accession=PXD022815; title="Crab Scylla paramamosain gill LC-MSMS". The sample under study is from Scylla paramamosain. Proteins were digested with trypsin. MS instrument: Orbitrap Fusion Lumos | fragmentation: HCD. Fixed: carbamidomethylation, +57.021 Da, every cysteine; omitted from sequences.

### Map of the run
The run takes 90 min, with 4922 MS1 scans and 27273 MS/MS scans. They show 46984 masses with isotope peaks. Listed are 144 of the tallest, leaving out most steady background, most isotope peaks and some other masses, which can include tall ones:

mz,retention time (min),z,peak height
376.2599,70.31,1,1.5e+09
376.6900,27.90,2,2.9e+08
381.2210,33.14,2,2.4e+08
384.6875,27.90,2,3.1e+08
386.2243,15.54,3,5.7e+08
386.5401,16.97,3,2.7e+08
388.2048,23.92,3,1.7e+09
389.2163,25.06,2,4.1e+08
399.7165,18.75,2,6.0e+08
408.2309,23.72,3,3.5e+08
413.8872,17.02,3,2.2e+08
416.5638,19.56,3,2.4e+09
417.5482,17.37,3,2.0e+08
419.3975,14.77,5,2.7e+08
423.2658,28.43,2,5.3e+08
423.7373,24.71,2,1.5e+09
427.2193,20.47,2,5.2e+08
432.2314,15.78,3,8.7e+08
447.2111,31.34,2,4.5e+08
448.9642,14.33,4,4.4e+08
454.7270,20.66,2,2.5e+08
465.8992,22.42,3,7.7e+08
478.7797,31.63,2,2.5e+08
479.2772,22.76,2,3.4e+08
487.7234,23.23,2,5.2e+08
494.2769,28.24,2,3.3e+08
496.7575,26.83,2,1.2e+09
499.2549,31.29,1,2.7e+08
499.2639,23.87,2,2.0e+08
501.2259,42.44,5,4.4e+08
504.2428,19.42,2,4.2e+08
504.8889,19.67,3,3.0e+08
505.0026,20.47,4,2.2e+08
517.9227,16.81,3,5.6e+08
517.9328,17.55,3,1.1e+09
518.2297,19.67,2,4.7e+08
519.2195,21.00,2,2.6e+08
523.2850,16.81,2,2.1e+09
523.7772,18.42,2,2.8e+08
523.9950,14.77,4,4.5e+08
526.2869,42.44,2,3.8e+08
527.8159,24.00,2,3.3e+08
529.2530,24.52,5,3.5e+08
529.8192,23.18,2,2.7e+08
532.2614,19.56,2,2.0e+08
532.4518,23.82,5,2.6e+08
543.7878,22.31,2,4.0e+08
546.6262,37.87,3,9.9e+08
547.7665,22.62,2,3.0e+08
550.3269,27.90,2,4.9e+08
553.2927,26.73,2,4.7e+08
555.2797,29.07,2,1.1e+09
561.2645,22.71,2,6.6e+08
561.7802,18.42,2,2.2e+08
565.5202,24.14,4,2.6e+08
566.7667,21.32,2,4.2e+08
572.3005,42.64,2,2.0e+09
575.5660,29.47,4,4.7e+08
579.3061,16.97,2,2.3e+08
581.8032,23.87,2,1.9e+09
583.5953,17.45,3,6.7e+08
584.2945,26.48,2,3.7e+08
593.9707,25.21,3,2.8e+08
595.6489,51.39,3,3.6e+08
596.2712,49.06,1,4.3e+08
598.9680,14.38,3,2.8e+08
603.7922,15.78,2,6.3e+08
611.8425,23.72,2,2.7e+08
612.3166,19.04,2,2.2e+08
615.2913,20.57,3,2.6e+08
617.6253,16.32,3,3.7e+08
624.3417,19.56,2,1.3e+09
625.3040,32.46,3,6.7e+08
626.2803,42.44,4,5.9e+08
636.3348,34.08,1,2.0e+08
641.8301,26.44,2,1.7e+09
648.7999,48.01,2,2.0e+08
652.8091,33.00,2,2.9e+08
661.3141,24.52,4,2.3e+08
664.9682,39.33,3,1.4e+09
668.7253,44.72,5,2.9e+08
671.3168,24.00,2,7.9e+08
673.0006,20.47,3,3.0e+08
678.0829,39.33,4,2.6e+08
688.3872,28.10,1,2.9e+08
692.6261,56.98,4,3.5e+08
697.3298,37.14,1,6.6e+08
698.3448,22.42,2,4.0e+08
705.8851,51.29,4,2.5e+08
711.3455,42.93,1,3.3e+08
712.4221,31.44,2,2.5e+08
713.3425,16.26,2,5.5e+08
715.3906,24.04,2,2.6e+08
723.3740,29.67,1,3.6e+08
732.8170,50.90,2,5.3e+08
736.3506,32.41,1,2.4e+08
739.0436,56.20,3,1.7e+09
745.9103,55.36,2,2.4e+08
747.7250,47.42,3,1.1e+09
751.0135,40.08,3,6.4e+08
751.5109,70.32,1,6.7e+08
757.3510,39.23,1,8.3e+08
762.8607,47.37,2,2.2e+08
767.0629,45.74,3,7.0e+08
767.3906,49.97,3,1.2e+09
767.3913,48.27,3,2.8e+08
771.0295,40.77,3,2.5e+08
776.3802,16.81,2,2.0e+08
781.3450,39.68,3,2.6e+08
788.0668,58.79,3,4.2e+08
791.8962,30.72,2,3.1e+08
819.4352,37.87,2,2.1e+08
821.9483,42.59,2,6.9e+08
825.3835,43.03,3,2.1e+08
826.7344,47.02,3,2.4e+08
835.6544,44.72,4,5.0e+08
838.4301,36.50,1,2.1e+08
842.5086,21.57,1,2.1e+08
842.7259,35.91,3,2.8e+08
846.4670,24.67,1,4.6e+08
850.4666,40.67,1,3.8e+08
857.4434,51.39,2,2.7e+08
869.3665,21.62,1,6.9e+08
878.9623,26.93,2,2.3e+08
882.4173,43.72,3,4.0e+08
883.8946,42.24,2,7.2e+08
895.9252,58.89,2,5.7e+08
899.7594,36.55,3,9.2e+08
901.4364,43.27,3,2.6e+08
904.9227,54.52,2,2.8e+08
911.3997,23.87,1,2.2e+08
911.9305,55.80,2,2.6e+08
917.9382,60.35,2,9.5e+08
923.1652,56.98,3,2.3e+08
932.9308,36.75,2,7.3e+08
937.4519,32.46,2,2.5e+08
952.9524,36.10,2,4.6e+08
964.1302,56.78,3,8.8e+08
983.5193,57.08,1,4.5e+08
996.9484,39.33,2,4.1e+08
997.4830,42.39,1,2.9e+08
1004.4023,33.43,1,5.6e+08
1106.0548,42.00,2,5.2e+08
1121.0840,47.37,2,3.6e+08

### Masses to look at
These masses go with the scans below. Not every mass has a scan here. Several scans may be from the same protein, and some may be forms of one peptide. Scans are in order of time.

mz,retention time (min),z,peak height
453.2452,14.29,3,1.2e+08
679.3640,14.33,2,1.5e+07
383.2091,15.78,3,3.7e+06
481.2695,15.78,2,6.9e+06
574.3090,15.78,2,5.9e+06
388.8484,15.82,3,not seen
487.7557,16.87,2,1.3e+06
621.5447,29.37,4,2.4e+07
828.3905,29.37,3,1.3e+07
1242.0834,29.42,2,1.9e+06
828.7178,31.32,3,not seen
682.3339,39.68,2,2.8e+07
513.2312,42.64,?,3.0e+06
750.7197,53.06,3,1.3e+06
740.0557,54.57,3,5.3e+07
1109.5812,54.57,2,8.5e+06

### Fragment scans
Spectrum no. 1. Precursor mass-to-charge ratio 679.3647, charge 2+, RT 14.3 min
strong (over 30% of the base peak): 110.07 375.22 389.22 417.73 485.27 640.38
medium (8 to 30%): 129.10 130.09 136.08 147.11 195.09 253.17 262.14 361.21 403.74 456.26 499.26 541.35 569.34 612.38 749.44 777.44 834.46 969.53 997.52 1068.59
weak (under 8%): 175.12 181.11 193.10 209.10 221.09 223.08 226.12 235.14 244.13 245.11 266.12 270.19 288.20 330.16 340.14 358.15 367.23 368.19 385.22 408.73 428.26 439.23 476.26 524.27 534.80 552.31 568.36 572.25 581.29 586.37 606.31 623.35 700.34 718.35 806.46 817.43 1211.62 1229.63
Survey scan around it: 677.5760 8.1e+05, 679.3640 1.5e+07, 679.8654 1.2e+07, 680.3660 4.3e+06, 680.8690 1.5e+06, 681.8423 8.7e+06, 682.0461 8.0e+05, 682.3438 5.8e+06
Sequences that fit:
1. IRDAIAHGYVDK (prob. 99%)
Marked peaks: 110.07 is imm H, 129.10 is y1-H2O, 130.09 is y1-NH3, 136.08 is imm Y, 147.11 is y1, 181.11 is int AH-CO, 193.10 is int GY-CO, 195.09 is int HG, 209.10 is int AH, 221.09 is int GY, 244.13 is y2-H2O, 245.11 is y2-NH3, 253.17 is b2-NH3, 262.14 is y2, 266.12 is int AHG, 270.19 is b2, 358.15 is int HGY, 361.21 is y3, 368.19 is b3-NH3, 385.22 is b3, 389.22 is b7 2+, 408.73 is b8-H2O 2+, 417.73 is b8 2+, 428.26 is a4, 439.23 is b4-NH3, 456.26 is b4, 499.26 is b9 2+, 524.27 is y4, 541.35 is a5, 552.31 is b5-NH3, 569.34 is b5, 581.29 is y5, 606.31 is b11 2+, 612.38 is a6, 623.35 is b6-NH3, 640.38 is b6, 700.34 is y6-H2O, 718.35 is y6, 749.44 is a7, 777.44 is b7, 806.46 is a8, 817.43 is b8-NH3, 834.46 is b8, 969.53 is a9, 997.52 is b9, 1211.62 is b11

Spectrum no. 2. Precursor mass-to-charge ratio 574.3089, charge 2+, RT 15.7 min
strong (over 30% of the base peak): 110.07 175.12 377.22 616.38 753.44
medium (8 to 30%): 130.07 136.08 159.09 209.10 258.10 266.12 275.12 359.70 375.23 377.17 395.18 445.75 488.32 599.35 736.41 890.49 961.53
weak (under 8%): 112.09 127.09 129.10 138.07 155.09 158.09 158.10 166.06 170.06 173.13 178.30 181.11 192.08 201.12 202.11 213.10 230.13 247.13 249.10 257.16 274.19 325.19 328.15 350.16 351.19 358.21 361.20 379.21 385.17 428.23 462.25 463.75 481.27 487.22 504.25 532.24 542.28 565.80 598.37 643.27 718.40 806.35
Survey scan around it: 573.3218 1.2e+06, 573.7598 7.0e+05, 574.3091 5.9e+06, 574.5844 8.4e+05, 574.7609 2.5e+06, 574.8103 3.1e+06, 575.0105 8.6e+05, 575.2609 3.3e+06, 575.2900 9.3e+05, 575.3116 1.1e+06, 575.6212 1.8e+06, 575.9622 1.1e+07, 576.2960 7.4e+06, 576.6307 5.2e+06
Sequences that fit:
1. WAHHQLTVR (prob. 99%)
Marked peaks: 110.07 is imm H, 112.09 is imm R-NH3, 158.09 is y1-NH3, 159.09 is imm W, 173.13 is int TV-CO, 175.12 is y1, 181.11 is int AH-CO, 201.12 is int TV, 209.10 is int AH, 230.13 is a2, 247.13 is int HH-CO, 257.16 is y2-NH3, 266.12 is int HQ, 274.19 is y2, 275.12 is int HH, 358.21 is y3-NH3, 375.23 is y3, 377.17 is b3-H2O, 377.22 is y6 2+, 379.21 is int HQL, 395.18 is b3, 445.75 is y7 2+, 481.27 is y8 2+, 488.32 is y4, 504.25 is a4, 532.24 is b4, 565.80 is parent-NH3 2+, 598.37 is y5-H2O, 599.35 is y5-NH3, 616.38 is y5, 643.27 is b5-NH3, 736.41 is y6-NH3, 753.44 is y6, 890.49 is y7, 961.53 is y8

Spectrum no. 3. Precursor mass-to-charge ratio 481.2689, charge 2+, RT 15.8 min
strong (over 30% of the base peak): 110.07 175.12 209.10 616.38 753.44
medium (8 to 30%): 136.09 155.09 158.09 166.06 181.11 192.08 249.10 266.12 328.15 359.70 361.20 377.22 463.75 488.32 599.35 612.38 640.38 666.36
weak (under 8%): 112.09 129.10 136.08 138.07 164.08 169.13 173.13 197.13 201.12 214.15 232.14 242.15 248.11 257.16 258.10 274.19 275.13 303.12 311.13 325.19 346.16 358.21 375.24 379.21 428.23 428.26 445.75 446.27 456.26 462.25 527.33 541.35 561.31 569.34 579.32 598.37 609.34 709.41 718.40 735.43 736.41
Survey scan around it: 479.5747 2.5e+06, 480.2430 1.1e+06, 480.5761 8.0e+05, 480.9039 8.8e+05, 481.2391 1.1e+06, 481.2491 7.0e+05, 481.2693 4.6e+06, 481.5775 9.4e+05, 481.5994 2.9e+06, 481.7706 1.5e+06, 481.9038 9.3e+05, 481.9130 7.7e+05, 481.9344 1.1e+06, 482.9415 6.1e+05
Against scan 2, this peptide measures about 186.08 Da lighter. The two peak together, so the shorter may have broken off the longer in the ion source. Recurring here: scan 2's y1, y2, y3, y4, y5, y6, y6 2+ and y7 2+. Shifted by that mass: scan 2's b3 to 209.10 (b2 here), b4 to 346.16 (b3 here).
Sequences that fit:
1. AHHQLTVR (prob. 99%)
Marked peaks: 110.07 is imm H, 112.09 is imm R-NH3, 158.09 is y1-NH3, 173.13 is int TV-CO, 175.12 is y1, 181.11 is a2, 201.12 is int TV, 209.10 is b2, 214.15 is int QL-CO, 242.15 is int QL, 257.16 is y2-NH3, 266.12 is int HQ, 274.19 is y2, 275.13 is int HH, 328.15 is b3-H2O, 346.16 is b3, 358.21 is y3-NH3, 375.24 is y3, 377.22 is y6 2+, 379.21 is int HQL, 445.75 is y7 2+, 488.32 is y4, 598.37 is y5-H2O, 599.35 is y5-NH3, 616.38 is y5, 735.43 is y6-H2O, 736.41 is y6-NH3, 753.44 is y6

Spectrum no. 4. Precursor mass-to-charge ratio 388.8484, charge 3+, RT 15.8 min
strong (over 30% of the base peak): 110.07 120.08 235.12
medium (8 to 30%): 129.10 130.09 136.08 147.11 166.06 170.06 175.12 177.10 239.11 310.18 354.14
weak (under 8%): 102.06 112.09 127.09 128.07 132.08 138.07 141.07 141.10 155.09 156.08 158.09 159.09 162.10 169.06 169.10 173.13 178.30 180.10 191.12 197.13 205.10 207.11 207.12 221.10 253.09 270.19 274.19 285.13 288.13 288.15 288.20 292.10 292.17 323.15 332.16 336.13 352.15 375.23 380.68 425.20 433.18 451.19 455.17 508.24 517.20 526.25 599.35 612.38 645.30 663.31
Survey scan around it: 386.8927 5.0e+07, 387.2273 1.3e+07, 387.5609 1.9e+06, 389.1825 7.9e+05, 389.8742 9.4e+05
Sequences that fit:
1. EGFAPHTN(deam)YK (prob. 99%)
Marked peaks: 102.06 is a1, 110.07 is imm H, 120.08 is imm F, 129.10 is y1-H2O, 130.09 is y1-NH3, 136.08 is imm Y, 141.10 is int AP-CO, 147.11 is y1, 169.06 is b2-H2O, 169.10 is int AP, 177.10 is int GF-CO, 205.10 is int GF, 207.12 is int PH-CO, 221.10 is int HT-H2O, 235.12 is int PH, 239.11 is int HT, 292.17 is y2-H2O, 310.18 is y2, 323.15 is y5-H2O 2+, 332.16 is y5 2+, 336.13 is int HTN(deam)-H2O, 354.14 is int HTN(deam), 380.68 is y6 2+, 425.20 is y3, 451.19 is int PHTN(deam), 508.24 is y4-H2O, 517.20 is int HTN(deam)Y, 526.25 is y4, 645.30 is y5-H2O, 663.31 is y5

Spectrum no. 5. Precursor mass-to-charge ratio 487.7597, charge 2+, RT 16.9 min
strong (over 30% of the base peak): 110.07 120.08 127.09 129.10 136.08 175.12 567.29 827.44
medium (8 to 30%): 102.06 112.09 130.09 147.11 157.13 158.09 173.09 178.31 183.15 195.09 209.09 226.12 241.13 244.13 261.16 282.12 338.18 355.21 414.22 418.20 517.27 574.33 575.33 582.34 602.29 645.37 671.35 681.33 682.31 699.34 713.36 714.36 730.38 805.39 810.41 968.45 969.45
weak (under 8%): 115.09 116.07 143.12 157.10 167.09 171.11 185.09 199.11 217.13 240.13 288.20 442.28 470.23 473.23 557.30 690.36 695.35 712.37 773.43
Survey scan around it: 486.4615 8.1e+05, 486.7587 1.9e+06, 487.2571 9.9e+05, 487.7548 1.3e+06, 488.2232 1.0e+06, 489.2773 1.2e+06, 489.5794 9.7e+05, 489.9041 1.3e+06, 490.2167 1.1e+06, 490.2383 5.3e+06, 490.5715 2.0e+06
Sequences that fit:
1. FPTRPDNK (prob. 90%)
Marked peaks: 112.09 is imm R-NH3, 120.08 is imm F, 129.10 is y1-H2O, 130.09 is y1-NH3, 147.11 is y1, 217.13 is a2, 244.13 is y2-NH3, 261.16 is y2, 355.21 is int PTR, 414.22 is y7 2+, 470.23 is int TRPD, 473.23 is y4, 567.29 is int PTRPD, 681.33 is int PTRPDN, 712.37 is y6-H2O, 713.36 is y6-NH3, 714.36 is b6, 730.38 is y6, 810.41 is y7-NH3, 827.44 is y7

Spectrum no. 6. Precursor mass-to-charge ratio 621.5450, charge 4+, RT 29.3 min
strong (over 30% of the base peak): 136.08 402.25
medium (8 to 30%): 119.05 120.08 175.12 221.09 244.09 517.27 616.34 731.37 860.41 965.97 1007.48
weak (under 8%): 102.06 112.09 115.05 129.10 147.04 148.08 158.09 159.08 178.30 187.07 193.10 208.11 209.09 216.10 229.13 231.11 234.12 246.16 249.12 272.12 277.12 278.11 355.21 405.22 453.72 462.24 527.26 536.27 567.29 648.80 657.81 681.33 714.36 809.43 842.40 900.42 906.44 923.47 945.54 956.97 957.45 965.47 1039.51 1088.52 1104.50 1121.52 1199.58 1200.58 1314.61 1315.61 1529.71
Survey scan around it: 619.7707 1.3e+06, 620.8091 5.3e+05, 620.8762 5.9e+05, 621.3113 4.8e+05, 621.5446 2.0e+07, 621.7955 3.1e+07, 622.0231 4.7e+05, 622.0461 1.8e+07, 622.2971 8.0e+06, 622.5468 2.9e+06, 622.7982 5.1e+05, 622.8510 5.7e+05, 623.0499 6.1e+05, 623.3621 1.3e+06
Sequences that fit:
1. YGGEFPTRPDNKNFEDVDGVAR (prob. 99%)
Marked peaks: 102.06 is imm E, 112.09 is imm R-NH3, 115.05 is int GG, 120.08 is imm F, 136.08 is imm Y, 158.09 is y1-NH3, 159.08 is int GE-CO, 175.12 is y1, 187.07 is int GE, 193.10 is a2, 221.09 is b2, 229.13 is y2-NH3, 244.09 is int GGE, 246.16 is y2, 249.12 is int EF-CO, 272.12 is int VDG, 277.12 is int EF, 278.11 is b3, 355.21 is int PTR, 402.25 is y4, 517.27 is y5, 567.29 is int PTRPD, 616.34 is y6, 681.33 is int PTRPDN, 731.37 is y7, 842.40 is y8-H2O, 860.41 is y8, 956.97 is y17-NH3 2+, 965.47 is y17 2+, 1007.48 is y9, 1104.50 is y10-NH3, 1121.52 is y10

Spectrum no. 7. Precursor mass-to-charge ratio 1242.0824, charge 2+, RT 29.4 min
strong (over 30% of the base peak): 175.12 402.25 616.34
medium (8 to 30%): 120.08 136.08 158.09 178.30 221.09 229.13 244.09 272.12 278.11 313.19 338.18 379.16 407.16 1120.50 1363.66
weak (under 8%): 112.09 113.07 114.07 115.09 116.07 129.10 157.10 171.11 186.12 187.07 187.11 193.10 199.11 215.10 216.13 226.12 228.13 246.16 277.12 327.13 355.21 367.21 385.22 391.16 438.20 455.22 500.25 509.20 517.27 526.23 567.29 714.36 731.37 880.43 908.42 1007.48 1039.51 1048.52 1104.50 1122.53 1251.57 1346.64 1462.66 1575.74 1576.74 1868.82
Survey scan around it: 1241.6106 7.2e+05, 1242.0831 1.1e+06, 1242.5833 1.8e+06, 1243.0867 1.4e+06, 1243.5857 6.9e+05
The same neutral mass as scan 6, at another charge and at about the same time. Shared peaks include scan 6's b3, y1, y2, y4, y5, y6, y7 and y9.
Sequences that fit:
1. YGGEFPTRPDNKNFEDVDGVAR (prob. 99%)
Marked peaks: 112.09 is imm R-NH3, 120.08 is imm F, 129.10 is int GV-CO, 136.08 is imm Y, 157.10 is int GV, 158.09 is y1-NH3, 171.11 is int VA, 175.12 is y1, 187.07 is int GE, 187.11 is int DV-CO, 193.10 is a2, 199.11 is int PT, 215.10 is int DV, 221.09 is b2, 228.13 is int GVA, 229.13 is y2-NH3, 244.09 is int GGE, 246.16 is y2, 272.12 is int VDG, 277.12 is int EF, 278.11 is b3, 327.13 is int PDN, 355.21 is int PTR, 379.16 is a4, 385.22 is y4-NH3, 391.16 is int NFE, 402.25 is y4, 407.16 is b4, 455.22 is int PDNK, 500.25 is y5-NH3, 517.27 is y5, 567.29 is int PTRPD, 616.34 is y6, 731.37 is y7, 880.43 is a8, 908.42 is b8, 1007.48 is y9, 1104.50 is y10-NH3, 1120.50 is b10, 1346.64 is y12-NH3, 1363.66 is y12, 1575.74 is y14, 1576.74 is y14 isotope

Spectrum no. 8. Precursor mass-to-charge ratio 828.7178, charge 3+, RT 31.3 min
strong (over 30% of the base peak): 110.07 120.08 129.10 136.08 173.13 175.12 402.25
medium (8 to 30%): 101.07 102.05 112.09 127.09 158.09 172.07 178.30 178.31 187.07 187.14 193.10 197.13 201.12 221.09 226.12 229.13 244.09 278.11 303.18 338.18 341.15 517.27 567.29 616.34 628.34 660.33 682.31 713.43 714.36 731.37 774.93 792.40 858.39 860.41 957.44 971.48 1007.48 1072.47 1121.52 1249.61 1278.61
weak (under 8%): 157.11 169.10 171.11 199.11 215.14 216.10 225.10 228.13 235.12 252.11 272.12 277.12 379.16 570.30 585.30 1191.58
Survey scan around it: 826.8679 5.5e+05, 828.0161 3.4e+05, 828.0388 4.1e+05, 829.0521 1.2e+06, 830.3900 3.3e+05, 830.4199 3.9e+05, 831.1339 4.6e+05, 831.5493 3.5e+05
Compared with scan 6, the neutral mass is about 0.98 Da heavier. Recurring here: that scan's y1, y4, y5, y6, y7, y8, y9 and y10.
Sequences that fit:
1. YGGEFPTRPDN(deam)KNFEDVDGVAR (prob. 85%)
Marked peaks: 102.05 is imm E, 112.09 is imm R-NH3, 120.08 is imm F, 136.08 is imm Y, 157.11 is y1-H2O, 158.09 is y1-NH3, 171.11 is int VA, 175.12 is y1, 187.07 is int GE, 193.10 is a2, 199.11 is int PT, 221.09 is b2, 228.13 is int GVA, 229.13 is y2-NH3, 244.09 is int GGE, 272.12 is int VDG, 277.12 is int EF, 278.11 is b3, 402.25 is y4, 517.27 is y5, 567.29 is int PTRPD, 616.34 is y6, 682.31 is b12 2+, 731.37 is y7, 858.39 is y15-NH3 2+, 860.41 is y8, 1007.48 is y9, 1121.52 is y10, 1249.61 is y11

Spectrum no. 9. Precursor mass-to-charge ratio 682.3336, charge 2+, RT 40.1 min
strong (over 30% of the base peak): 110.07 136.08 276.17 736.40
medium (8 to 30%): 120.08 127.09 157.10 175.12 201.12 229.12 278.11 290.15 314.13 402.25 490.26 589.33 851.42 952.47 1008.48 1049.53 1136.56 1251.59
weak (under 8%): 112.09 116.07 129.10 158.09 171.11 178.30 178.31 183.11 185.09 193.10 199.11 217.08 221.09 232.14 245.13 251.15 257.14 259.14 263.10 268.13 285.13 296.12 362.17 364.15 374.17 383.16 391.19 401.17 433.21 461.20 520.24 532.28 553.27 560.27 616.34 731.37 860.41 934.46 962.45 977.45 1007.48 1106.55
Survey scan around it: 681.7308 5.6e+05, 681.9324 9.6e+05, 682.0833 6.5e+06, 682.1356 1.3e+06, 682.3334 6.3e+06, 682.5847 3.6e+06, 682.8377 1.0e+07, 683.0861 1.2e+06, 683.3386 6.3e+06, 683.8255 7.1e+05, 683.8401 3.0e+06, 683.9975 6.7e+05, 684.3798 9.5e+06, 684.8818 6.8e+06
Against scan 7, the neutral mass is about 1119.50 Da lighter. Shared peaks include scan 7's y1, y4, y6, y7 and y9.
Sequences that fit:
1. NKNFEDVDGVAR (prob. 85%)
Marked peaks: 112.09 is imm R-NH3, 120.08 is imm F, 158.09 is y1-NH3, 175.12 is y1, 402.25 is y4, 616.34 is y6, 731.37 is y7, 860.41 is y8, 1007.48 is y9, 1008.48 is y9 isotope

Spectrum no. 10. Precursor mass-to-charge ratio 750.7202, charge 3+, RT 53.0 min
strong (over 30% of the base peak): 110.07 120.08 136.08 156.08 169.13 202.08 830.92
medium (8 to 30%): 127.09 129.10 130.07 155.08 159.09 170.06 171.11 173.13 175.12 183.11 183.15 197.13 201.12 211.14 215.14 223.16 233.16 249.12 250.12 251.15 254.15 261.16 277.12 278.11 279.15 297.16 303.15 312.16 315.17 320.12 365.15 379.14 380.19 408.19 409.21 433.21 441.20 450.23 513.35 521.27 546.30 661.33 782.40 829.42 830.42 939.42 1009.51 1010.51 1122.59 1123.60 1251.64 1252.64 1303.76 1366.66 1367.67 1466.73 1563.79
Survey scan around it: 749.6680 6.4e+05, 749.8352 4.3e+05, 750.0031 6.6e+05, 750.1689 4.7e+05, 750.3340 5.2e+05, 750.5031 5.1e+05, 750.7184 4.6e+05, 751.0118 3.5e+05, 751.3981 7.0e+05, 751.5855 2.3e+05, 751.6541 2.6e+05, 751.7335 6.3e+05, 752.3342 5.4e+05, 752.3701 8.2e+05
Sequences that fit:
1. LSNYLPPVDELYW(diox)DRPIK (prob. 40%)
Marked peaks: 129.10 is y1-H2O, 136.08 is imm Y, 159.09 is imm W, 173.13 is a2, 183.11 is b2-H2O, 201.12 is b2, 297.16 is b3-H2O, 312.16 is int PVD, 315.17 is b3, 365.15 is int SNY, 409.21 is int PPVD, 441.20 is int PVDE, 513.35 is y4, 829.42 is y6-NH3, 830.42 is y13 2+, 830.92 is y13 2+ isotope, 1009.51 is y7, 1010.51 is y7 isotope, 1122.59 is y8, 1123.60 is y8 isotope, 1251.64 is y9, 1366.66 is y10, 1367.67 is y10 isotope

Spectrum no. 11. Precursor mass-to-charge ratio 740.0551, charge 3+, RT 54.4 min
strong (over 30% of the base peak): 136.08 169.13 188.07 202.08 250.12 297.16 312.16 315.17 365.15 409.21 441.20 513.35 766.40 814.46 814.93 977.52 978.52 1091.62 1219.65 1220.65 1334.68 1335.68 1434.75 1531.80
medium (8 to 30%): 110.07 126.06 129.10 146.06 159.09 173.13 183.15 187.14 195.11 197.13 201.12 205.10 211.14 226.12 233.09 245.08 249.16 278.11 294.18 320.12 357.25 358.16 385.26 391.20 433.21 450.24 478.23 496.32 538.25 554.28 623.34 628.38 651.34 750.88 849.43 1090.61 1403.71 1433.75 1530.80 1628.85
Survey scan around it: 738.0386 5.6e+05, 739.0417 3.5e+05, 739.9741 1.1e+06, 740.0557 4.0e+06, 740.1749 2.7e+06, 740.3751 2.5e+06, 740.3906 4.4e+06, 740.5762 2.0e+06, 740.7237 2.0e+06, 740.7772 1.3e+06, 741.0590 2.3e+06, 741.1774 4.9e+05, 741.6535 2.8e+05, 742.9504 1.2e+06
Sequences that fit:
1. LSNYLPPVDELYWDRPIK (prob. 99%)
Marked peaks: 129.10 is y1-H2O, 136.08 is imm Y, 159.09 is imm W, 173.13 is a2, 201.12 is b2, 294.18 is int PPV, 297.16 is b3-H2O, 312.16 is int PVD, 315.17 is b3, 357.25 is y3, 358.16 is int DEL, 365.15 is int SNY, 391.20 is int NYL, 409.21 is int PPVD, 441.20 is int PVDE, 450.24 is a4, 478.23 is b4, 496.32 is y4-NH3, 513.35 is y4, 538.25 is int PPVDE, 554.28 is int PVDEL, 628.38 is y5, 651.34 is int PPVDEL, 814.46 is y6, 977.52 is y7, 978.52 is y7 isotope, 1090.61 is y8, 1091.62 is y8 isotope, 1219.65 is y9, 1220.65 is y9 isotope, 1334.68 is y10, 1433.75 is y11, 1530.80 is y12

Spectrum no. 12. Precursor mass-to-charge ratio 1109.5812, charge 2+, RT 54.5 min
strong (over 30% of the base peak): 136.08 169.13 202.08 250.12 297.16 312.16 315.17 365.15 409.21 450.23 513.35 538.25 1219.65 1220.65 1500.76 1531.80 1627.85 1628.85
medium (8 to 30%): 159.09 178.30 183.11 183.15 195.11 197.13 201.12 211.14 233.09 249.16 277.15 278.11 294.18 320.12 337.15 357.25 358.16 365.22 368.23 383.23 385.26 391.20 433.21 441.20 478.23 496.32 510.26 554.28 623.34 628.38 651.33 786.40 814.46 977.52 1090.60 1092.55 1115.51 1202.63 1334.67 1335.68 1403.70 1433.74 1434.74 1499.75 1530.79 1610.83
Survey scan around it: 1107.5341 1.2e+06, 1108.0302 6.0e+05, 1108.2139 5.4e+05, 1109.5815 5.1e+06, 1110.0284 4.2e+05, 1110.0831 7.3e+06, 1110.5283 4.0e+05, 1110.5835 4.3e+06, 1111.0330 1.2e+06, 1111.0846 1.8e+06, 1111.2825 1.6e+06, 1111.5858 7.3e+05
The same neutral mass as scan 11, in a different charge state and at about the same time. Recurring here: that scan's y5, y6, y7, y8, y9, y10, y11 and y12.
Sequences that fit:
1. LSNYLPPVDELYWDRPIK (prob. 99%)
Marked peaks: 136.08 is imm Y, 159.09 is imm W, 183.11 is b2-H2O, 201.12 is b2, 294.18 is int PPV, 297.16 is b3-H2O, 312.16 is int PVD, 315.17 is b3, 357.25 is y3, 358.16 is int DEL, 365.15 is int SNY, 391.20 is int NYL, 409.21 is int PPVD, 441.20 is int PVDE, 450.23 is a4, 478.23 is b4, 496.32 is y4-NH3, 513.35 is y4, 538.25 is int PPVDE, 554.28 is int PVDEL, 628.38 is y5, 651.33 is int PPVDEL, 814.46 is y6, 977.52 is y7, 1090.60 is y8, 1219.65 is y9, 1220.65 is y9 isotope, 1334.67 is y10, 1335.68 is y10 isotope, 1433.74 is y11, 1434.74 is y11 isotope, 1530.79 is y12, 1627.85 is y13

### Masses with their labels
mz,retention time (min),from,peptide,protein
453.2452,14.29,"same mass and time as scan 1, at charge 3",IRDAIAHGYVDK,Tyrosinase copper-binding domain-containing protein (A0AAW0UDF1)
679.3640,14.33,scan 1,IRDAIAHGYVDK,Tyrosinase copper-binding domain-containing protein (A0AAW0UDF1)
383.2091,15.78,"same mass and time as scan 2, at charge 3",WAHHQLTVR,Tyrosinase copper-binding domain-containing protein (A0AAW0UDF1)
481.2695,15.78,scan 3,AHHQLTVR,Tyrosinase copper-binding domain-containing protein (A0AAW0UDF1)
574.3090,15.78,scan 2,WAHHQLTVR,Tyrosinase copper-binding domain-containing protein (A0AAW0UDF1)
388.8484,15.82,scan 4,EGFAPHTN(deam)YK,Tyrosinase copper-binding domain-containing protein (A0AAW0UDF1)
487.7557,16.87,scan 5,FPTRPDNK,Tyrosinase copper-binding domain-containing protein (A0AAW0UDF1)
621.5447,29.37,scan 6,YGGEFPTRPDNKNFEDVDGVAR,Tyrosinase copper-binding domain-containing protein (A0AAW0UDF1)
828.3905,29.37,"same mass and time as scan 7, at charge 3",YGGEFPTRPDNKNFEDVDGVAR,Tyrosinase copper-binding domain-containing protein (A0AAW0UDF1)
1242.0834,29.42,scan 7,YGGEFPTRPDNKNFEDVDGVAR,Tyrosinase copper-binding domain-containing protein (A0AAW0UDF1)
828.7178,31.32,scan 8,YGGEFPTRPDN(deam)KNFEDVDGVAR,Tyrosinase copper-binding domain-containing protein (A0AAW0UDF1)
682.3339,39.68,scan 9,NKNFEDVDGVAR,Tyrosinase copper-binding domain-containing protein (A0AAW0UDF1)
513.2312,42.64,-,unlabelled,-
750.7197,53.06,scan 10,LSNYLPPVDELYW(diox)DRPIK (only a guess),"Tyrosinase copper-binding domain-containing protein (A0AAW0UDF1), if the peptide is right"
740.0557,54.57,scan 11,LSNYLPPVDELYWDRPIK,Tyrosinase copper-binding domain-containing protein (A0AAW0UDF1)
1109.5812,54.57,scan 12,LSNYLPPVDELYWDRPIK,Tyrosinase copper-binding domain-containing protein (A0AAW0UDF1)

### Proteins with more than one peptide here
- Scans 1, 2, 3, 4, 5, 6, 7, 8, 9, 11 and 12: 8 peptides of Tyrosinase copper-binding domain-containing protein (O3P69_004988, A0AAW0UDF1). These scans cover residues 235-243, 249-298 and 309-320 of its 834 residues. Scan 10 may belong here too.